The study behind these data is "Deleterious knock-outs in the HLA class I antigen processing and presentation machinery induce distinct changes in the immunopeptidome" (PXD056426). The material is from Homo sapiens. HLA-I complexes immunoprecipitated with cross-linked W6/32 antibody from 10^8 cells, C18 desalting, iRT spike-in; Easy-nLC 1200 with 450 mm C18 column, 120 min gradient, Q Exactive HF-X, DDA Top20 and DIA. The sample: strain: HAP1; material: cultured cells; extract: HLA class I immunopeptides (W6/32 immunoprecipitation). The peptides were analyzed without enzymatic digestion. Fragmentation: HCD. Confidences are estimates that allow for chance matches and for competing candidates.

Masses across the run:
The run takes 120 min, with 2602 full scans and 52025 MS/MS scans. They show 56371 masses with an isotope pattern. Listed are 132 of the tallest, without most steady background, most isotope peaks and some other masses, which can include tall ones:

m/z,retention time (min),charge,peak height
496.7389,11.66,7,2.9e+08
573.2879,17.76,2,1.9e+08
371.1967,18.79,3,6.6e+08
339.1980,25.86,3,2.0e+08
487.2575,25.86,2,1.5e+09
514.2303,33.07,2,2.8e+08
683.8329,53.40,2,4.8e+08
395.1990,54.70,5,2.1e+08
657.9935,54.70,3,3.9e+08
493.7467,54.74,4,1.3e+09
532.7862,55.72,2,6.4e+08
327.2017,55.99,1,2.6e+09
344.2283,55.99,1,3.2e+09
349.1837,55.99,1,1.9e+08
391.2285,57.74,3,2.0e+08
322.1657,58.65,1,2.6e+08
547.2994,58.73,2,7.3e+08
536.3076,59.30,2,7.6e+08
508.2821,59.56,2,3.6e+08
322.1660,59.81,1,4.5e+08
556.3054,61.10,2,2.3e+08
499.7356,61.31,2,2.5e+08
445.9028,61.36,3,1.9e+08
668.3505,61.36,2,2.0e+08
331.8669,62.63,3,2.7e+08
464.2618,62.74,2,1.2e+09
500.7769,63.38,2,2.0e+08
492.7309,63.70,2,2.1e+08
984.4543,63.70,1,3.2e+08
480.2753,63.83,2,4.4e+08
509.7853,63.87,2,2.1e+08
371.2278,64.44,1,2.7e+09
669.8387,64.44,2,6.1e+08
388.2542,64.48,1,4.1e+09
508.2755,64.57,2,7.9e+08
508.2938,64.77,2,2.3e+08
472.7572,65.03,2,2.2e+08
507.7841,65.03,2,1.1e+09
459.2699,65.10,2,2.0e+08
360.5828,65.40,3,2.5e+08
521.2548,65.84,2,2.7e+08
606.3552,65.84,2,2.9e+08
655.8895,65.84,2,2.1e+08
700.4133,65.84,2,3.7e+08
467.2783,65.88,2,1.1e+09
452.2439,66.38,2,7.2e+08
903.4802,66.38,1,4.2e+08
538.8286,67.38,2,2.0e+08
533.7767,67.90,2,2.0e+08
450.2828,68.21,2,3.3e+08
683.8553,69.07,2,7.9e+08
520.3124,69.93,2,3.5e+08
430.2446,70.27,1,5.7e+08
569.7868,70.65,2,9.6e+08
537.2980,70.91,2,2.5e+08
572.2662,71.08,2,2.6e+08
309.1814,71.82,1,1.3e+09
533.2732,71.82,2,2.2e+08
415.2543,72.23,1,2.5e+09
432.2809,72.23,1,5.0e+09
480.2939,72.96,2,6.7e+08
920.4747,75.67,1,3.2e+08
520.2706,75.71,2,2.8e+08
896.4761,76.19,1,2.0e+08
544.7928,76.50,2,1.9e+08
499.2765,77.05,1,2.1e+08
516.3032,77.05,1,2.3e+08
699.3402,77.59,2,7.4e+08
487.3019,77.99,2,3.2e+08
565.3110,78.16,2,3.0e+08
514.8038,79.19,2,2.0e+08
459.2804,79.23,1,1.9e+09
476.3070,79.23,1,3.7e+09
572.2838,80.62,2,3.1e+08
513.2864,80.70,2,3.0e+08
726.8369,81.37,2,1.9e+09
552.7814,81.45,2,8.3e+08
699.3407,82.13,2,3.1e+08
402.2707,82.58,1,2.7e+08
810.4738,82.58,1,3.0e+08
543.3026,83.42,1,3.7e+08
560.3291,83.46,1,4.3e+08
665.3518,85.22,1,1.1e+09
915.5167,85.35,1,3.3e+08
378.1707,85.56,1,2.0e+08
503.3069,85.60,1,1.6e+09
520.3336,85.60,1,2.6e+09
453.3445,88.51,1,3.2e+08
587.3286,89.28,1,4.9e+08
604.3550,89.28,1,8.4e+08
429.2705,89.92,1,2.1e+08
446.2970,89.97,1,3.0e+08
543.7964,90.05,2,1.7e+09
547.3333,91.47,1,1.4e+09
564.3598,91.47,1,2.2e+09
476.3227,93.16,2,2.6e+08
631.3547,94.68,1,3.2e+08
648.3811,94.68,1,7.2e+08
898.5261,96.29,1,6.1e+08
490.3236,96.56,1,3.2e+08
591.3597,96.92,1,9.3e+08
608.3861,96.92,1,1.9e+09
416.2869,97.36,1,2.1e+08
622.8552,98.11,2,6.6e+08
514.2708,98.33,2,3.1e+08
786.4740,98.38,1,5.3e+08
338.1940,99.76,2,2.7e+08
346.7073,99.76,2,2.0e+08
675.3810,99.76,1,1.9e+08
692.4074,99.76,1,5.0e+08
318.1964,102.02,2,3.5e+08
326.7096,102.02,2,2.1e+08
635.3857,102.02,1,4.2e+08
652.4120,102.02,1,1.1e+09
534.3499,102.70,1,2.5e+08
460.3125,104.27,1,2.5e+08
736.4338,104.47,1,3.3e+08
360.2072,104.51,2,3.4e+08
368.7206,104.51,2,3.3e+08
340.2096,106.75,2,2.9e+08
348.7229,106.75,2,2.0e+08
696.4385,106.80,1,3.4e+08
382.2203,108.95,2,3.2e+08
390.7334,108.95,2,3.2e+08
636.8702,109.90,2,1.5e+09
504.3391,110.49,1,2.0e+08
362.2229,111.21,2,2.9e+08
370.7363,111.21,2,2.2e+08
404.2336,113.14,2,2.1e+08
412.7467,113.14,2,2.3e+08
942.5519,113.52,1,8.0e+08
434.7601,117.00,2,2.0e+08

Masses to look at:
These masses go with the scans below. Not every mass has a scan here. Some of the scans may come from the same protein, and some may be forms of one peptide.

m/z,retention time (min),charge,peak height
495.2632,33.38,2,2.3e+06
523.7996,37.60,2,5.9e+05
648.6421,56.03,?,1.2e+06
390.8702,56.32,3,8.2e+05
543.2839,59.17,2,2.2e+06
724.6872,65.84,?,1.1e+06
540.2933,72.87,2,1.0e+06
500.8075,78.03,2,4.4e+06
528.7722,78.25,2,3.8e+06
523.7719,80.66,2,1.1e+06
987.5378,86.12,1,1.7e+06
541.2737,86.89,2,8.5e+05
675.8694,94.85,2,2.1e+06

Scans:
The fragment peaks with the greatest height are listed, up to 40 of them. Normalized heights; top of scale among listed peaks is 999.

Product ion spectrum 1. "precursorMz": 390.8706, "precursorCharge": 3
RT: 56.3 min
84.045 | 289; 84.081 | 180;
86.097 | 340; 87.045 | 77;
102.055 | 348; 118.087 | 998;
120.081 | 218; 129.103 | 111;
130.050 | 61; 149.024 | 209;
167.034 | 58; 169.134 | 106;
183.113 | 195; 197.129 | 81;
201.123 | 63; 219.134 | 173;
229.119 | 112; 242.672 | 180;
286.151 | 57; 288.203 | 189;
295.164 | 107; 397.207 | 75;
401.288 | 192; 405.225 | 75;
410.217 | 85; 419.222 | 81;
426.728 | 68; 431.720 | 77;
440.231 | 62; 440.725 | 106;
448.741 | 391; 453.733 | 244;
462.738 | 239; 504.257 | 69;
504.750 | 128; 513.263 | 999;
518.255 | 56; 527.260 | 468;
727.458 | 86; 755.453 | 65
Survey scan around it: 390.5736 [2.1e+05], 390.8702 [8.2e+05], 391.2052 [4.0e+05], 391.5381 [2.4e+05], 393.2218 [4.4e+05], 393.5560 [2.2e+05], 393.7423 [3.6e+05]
First choice: REFRFTSEV
Confidence in the match: 99%
Marked peaks:
| m/z | ion |
|---|---|
| 118.087 | y1 |
| 527.260 | b8++ |
| 102.055 | immonium E |
| 84.045 | immonium E-H2O |
| 453.733 | b7-H2O++ |
| 462.738 | b7++ |
| 120.081 | immonium F |
| 229.119 | y2-H2O |
| 295.164 | b4++ |
| 410.217 | b6-H2O++ |
| 419.222 | b6++ |
| 405.225 | a3 |
| 286.151 | b2 |
| 518.255 | b8-H2O++ |

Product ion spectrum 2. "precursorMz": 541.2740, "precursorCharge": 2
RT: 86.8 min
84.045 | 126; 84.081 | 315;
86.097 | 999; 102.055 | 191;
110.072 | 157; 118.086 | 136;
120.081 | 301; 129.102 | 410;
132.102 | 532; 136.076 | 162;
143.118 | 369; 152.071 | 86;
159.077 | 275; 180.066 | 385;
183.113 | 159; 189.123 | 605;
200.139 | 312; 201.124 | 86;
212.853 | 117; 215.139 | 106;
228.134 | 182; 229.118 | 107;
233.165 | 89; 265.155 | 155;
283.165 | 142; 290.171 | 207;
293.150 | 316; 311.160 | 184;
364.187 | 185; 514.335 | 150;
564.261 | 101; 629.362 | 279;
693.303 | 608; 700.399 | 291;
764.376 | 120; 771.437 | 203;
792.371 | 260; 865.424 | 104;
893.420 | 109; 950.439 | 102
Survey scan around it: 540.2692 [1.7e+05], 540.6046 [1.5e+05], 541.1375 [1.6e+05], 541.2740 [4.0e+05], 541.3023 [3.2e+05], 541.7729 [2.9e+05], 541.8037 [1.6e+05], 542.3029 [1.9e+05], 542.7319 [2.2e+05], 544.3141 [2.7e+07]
First choice: REMFEVTGL
Confidence in the match: 99%
Marked peaks:
| m/z | ion |
|---|---|
| 86.097 | immonium L/I |
| 693.303 | b5 |
| 189.123 | y2 |
| 132.102 | y1 |
| 120.081 | immonium F |
| 792.371 | b6 |
| 290.171 | y3 |
| 102.055 | immonium E |
| 84.045 | immonium E-H2O |
| 764.376 | a6 |
| 893.420 | b7 |
| 865.424 | a7 |
| 950.439 | b8 |
| 564.261 | b4 |

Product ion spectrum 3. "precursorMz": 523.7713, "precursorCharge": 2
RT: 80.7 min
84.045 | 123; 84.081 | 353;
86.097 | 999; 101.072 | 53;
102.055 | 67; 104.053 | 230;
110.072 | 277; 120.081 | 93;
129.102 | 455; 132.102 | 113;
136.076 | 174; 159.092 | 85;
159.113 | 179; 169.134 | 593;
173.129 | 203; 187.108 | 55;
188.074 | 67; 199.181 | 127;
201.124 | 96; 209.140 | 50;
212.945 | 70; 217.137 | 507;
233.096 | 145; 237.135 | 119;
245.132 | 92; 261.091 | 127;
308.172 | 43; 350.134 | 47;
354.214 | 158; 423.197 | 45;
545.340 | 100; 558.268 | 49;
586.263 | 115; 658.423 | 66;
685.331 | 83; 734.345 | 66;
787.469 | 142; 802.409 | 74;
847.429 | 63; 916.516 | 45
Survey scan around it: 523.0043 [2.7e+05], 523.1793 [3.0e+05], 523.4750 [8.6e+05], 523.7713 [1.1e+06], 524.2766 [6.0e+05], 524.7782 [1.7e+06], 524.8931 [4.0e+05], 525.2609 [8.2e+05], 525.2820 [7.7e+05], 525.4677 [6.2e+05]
First choice: LMYDAVHVV
Confidence in the match: 75%
Runners-up: anything else (confidence 25%)
Marked peaks:
| m/z | ion |
|---|---|
| 86.097 | immonium L/I |
| 217.137 | a2 |
| 110.072 | immonium H |
| 104.053 | immonium M |
| 136.076 | immonium Y |
| 354.214 | y3 |
| 245.132 | b2 |
| 802.409 | y7 |
| 350.134 | internal YDA |
| 423.197 | internal DAVH |
| 308.172 | internal AVH |

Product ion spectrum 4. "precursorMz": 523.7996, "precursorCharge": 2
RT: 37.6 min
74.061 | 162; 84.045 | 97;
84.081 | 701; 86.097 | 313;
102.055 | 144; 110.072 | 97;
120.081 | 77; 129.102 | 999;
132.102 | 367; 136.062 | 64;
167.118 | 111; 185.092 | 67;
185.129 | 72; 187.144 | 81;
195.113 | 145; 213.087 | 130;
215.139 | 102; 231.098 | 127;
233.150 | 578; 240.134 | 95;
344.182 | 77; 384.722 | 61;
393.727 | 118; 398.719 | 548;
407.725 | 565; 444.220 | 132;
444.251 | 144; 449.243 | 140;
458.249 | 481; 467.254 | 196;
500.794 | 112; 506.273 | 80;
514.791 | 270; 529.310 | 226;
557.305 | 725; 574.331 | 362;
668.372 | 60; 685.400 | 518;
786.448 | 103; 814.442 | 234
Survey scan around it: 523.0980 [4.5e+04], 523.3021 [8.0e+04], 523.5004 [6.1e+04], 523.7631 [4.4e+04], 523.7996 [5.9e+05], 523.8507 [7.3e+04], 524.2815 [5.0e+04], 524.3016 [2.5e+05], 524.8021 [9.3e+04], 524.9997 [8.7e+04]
First choice: RESALKETL
Confidence in the match: 99%
Marked peaks:
| m/z | ion |
|---|---|
| 557.305 | b5 |
| 84.081 | immonium K-NH3 |
| 233.150 | y2 |
| 407.725 | b7++ |
| 398.719 | b7-H2O++ |
| 685.400 | b6 |
| 458.249 | b8++ |
| 132.102 | y1 |
| 86.097 | immonium L/I |
| 514.791 | precursor-H2O++ |
| 814.442 | b7 |
| 529.310 | a5 |
| 74.061 | immonium T |
| 102.055 | immonium E |
| 449.243 | b8-H2O++ |
| 444.220 | b4 |
| 213.087 | internal ET-H2O |
| 231.098 | internal ET |
| 786.448 | a7 |
| 215.139 | y2-H2O |
| 84.045 | immonium E-H2O |
| 344.182 | y3-H2O |
| 185.129 | internal AL |
| 668.372 | b6-NH3 |

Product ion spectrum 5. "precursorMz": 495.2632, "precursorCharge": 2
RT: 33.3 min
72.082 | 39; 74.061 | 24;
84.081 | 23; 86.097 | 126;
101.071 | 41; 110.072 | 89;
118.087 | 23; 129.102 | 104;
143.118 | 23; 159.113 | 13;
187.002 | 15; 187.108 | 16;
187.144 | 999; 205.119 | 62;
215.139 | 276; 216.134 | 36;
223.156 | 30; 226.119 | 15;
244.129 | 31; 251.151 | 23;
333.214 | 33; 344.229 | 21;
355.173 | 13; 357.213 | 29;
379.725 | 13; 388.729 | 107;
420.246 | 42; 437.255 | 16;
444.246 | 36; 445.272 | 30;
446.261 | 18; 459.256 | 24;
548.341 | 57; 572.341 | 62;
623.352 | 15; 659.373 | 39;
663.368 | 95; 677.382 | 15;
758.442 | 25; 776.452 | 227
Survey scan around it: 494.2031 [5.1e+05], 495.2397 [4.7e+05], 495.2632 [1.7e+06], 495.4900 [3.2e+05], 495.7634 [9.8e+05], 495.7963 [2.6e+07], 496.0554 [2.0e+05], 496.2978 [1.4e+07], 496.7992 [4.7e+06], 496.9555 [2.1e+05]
First choice: HLAEALHQA
Confidence in the match: 50%
Runners-up: KDSTLTEPV (confidence 5%); anything else (confidence 45%)
More than one sequence is compatible with the scan.
Marked peaks for the leading candidate:
| m/z | ion |
|---|---|
| 86.097 | immonium L/I |
| 110.072 | immonium H |
| 101.071 | immonium Q |
| 223.156 | a2 |
| 251.151 | b2 |
| 226.119 | b4++ |
| 355.173 | y3 |
Probably mixed in: TIIDKSKSV (2+, m/z 495.80): y1 118.087, y2 205.119, b2 215.139, y3 333.214, y4 420.246, y5 548.341, y6 663.368, y7 776.452

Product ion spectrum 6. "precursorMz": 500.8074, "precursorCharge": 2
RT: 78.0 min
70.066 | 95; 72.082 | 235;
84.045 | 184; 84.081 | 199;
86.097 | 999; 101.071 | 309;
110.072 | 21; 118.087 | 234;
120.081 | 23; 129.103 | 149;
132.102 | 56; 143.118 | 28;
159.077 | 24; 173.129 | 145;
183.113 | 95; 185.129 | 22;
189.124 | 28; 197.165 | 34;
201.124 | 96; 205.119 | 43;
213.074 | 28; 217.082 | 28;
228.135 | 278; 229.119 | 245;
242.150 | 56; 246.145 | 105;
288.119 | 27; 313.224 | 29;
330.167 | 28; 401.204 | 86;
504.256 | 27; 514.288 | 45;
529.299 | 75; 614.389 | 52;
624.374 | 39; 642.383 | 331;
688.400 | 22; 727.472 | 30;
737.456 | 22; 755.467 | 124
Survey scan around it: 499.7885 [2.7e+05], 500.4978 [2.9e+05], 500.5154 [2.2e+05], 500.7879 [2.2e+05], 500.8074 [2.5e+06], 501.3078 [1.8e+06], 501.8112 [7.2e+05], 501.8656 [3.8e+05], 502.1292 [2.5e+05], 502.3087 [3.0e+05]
First choice: KLASELIQV
Confidence in the match: 99%
Marked peaks:
| m/z | ion |
|---|---|
| 86.097 | immonium L/I |
| 642.383 | b6 |
| 101.071 | immonium Q |
| 228.135 | y2-H2O |
| 229.119 | y2-NH3 |
| 72.082 | immonium V |
| 118.087 | y1 |
| 84.081 | immonium K-NH3 |
| 84.045 | immonium E-H2O |
| 755.467 | b7 |
| 246.145 | y2 |
| 401.204 | internal LASE |
| 529.299 | b5 |
| 242.150 | internal IQ |
| 614.389 | a6 |
| 624.374 | b6-H2O |
| 727.472 | a7 |
| 313.224 | b3 |
| 217.082 | internal SE |
| 330.167 | internal SEL |
| 288.119 | internal ASE |
| 159.077 | internal AS |
| 737.456 | b7-H2O |
| 185.129 | internal LA |

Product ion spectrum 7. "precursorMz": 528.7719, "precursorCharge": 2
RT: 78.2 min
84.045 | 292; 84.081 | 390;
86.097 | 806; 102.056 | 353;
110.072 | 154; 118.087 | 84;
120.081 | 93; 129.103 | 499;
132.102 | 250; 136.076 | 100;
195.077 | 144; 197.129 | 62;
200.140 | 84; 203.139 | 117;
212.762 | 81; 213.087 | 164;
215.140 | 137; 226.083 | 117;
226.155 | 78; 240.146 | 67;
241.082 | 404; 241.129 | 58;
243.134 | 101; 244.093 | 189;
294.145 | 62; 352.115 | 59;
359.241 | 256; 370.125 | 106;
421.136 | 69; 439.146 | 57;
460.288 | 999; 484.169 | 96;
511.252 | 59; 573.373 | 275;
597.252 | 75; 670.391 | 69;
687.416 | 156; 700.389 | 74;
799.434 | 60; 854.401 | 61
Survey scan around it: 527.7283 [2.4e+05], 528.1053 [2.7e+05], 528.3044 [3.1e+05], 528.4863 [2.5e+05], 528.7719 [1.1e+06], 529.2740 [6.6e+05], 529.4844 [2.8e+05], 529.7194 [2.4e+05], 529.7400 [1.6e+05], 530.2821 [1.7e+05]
First choice: [Gln->pyro-Glu]-QEENITRAL
Confidence in the match: 99%
Marked peaks:
| m/z | ion |
|---|---|
| 460.288 | y4 |
| 86.097 | immonium L/I |
| 241.082 | b2 |
| 102.056 | immonium E |
| 84.045 | a1 |
| 573.373 | y5 |
| 359.241 | y3 |
| 132.102 | y1 |
| 244.093 | internal EN |
| 213.087 | a2 |
| 687.416 | y6 |
| 215.140 | internal IT |
| 226.083 | internal EN-H2O |
| 203.139 | y2 |
| 370.125 | b3 |
| 484.169 | b4 |
| 597.252 | b5 |
| 670.391 | y6-NH3 |
| 197.129 | internal IT-H2O |
| 854.401 | b7 |
| 799.434 | y7-NH3 |
| 352.115 | b3-H2O |

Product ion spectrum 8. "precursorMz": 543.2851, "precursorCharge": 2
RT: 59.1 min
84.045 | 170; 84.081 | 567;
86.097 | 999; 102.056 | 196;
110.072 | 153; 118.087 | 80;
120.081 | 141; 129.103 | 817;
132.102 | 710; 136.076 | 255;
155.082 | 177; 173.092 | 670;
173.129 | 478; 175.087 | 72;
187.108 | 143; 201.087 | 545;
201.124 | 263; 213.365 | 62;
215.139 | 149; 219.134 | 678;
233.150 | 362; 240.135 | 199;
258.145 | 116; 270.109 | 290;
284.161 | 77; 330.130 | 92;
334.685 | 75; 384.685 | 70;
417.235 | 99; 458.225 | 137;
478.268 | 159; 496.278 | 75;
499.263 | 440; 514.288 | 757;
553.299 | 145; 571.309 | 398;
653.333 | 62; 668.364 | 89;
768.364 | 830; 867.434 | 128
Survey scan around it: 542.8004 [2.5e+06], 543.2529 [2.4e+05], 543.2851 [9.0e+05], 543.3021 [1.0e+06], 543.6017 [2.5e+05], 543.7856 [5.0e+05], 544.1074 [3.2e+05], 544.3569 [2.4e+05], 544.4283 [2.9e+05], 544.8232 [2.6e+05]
First choice: REVNPGDVSL
Confidence in the match: 99%
Marked peaks:
| m/z | ion |
|---|---|
| 86.097 | immonium L/I |
| 768.364 | b7 |
| 132.102 | y1 |
| 219.134 | y2 |
| 499.263 | b4 |
| 270.109 | internal PGD |
| 201.124 | y2-H2O |
| 102.056 | immonium E |
| 84.045 | immonium E-H2O |
| 867.434 | b8 |
| 384.685 | b7++ |
| 653.333 | b6 |
Probably mixed in: AEEKIPPSTL (2+, m/z 542.80): b2 201.087, y2 233.150, b3 330.130, y4 417.235, b4 458.225, y5 514.288, b5 571.309, b6 668.364

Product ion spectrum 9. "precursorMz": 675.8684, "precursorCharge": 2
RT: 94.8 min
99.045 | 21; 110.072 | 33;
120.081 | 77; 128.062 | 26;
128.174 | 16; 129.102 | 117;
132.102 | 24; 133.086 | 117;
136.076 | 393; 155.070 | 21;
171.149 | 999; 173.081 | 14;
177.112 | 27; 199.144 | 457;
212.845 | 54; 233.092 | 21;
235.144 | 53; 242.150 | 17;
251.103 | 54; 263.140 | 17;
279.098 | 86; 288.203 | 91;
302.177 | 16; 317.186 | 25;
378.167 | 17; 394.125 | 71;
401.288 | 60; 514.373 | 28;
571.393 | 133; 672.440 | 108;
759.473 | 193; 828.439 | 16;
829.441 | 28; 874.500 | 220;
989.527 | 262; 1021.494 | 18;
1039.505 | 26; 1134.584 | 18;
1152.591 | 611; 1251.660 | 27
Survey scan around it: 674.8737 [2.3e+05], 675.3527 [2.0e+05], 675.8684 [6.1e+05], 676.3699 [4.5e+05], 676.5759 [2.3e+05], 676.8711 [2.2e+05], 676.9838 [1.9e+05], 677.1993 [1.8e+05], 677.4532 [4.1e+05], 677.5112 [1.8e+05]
First choice: VVYDDSTGLIRL
Confidence in the match: 99%
Marked peaks:
| m/z | ion |
|---|---|
| 171.149 | a2 |
| 1152.591 | y10 |
| 199.144 | b2 |
| 136.076 | immonium Y |
| 989.527 | y9 |
| 874.500 | y8 |
| 759.473 | y7 |
| 571.393 | y5 |
| 672.440 | y6 |
| 288.203 | y2 |
| 279.098 | internal YD |
| 394.125 | internal YDD |
| 401.288 | y3 |
| 251.103 | internal YD-CO |
| 235.144 | internal VY-CO |
| 514.373 | y4 |
| 1251.660 | y11 |
| 132.102 | y1 |
| 1134.584 | y10-H2O |
| 378.167 | internal VYD |
| 263.140 | internal VY |

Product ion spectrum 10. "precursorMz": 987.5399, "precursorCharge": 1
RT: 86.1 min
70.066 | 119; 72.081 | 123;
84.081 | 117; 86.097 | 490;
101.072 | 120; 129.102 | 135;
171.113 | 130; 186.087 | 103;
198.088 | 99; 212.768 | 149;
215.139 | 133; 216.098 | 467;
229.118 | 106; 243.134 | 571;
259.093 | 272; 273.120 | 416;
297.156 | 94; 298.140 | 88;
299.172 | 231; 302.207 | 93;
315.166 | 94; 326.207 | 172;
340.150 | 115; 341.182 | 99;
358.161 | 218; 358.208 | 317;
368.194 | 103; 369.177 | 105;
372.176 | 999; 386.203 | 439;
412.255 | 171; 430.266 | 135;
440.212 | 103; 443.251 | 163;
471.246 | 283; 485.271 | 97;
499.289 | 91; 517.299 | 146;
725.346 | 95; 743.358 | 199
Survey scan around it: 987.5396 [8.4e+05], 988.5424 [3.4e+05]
First choice: IEEVSQGLL
Confidence in the match: 99%
Marked peaks:
| m/z | ion |
|---|---|
| 372.176 | b3 |
| 243.134 | b2 |
| 86.097 | immonium L/I |
| 216.098 | internal SQ |
| 386.203 | internal SQGL |
| 273.120 | internal SQG |
| 471.246 | b4 |
| 259.093 | internal EE |
| 299.172 | internal QGL |
| 358.161 | internal EEV |
| 743.358 | b7 |
| 412.255 | y4-H2O |
| 443.251 | a4 |
| 517.299 | y5 |
| 430.266 | y4 |
| 215.139 | a2 |
| 171.113 | internal GL |
| 72.081 | immonium V |
| 101.072 | immonium Q |
| 340.150 | internal EEV-H2O |
| 229.118 | internal EV |
| 186.087 | internal QG |
| 198.088 | internal SQ-H2O |
| 725.346 | b7-H2O |
| 297.156 | internal VSQ-H2O |
| 315.166 | internal VSQ |
| 302.207 | y3 |
| 499.289 | y5-H2O |

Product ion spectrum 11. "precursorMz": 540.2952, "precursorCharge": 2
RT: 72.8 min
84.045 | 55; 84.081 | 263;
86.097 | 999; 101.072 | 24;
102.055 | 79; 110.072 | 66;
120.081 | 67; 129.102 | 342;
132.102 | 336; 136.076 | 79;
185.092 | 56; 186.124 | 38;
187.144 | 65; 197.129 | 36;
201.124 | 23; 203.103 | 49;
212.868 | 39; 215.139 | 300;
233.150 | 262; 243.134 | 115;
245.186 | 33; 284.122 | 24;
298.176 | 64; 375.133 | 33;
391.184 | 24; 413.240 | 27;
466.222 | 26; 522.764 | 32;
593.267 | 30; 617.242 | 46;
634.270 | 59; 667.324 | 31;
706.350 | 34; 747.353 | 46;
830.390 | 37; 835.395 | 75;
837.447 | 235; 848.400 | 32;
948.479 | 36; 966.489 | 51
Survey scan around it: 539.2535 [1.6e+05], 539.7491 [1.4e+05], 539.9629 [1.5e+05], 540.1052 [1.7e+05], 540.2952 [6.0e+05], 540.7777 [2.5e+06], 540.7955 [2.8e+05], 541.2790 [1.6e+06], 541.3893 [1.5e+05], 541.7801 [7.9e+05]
First choice: LESGRYELL
Confidence in the match: 98%
Marked peaks:
| m/z | ion |
|---|---|
| 86.097 | immonium L/I |
| 132.102 | y1 |
| 215.139 | a2 |
| 837.447 | y7 |
| 243.134 | b2 |
| 136.076 | immonium Y |
| 102.055 | immonium E |
| 835.395 | b7 |
| 84.045 | immonium E-H2O |
| 966.489 | y8 |
| 948.479 | b8 |
| 706.350 | b6 |
| 245.186 | y2 |

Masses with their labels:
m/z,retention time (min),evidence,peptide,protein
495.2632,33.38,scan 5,HLAEALHQA (only a guess),"CHID1, if the peptide is right"
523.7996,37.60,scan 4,RESALKETL,BAZ1A
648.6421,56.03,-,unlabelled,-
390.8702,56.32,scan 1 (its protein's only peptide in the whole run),REFRFTSEV,ATG2A (or a close relative) (rests on one peptide)
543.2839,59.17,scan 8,REVNPGDVSL,ZGRF1
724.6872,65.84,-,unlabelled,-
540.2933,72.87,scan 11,LESGRYELL,BAZ1A
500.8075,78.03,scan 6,KLASELIQV,ZGRF1
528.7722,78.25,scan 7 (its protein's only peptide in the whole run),[Gln->pyro-Glu]-QEENITRAL,POLR2E (rests on one peptide)
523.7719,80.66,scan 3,LMYDAVHVV (uncertain),"GRIK2, if the peptide is right"
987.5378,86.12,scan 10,IEEVSQGLL,SPC24
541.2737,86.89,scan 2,REMFEVTGL,CHID1
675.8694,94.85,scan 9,VVYDDSTGLIRL,GRIK2 (or a close relative)

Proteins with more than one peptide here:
- Scans 4 and 11: 2 peptides of Bromodomain adjacent to zinc finger domain protein 1A (BAZ1A, Q9NRL2). These scans cover residues 914-922 and 1010-1018 of its 1556 residues.
- Scans 6 and 8: 2 peptides of 5'-3' DNA helicase ZGRF1 (ZGRF1, Q86YA3). These scans cover residues 1128-1137 and 1604-1612 of its 2104 residues.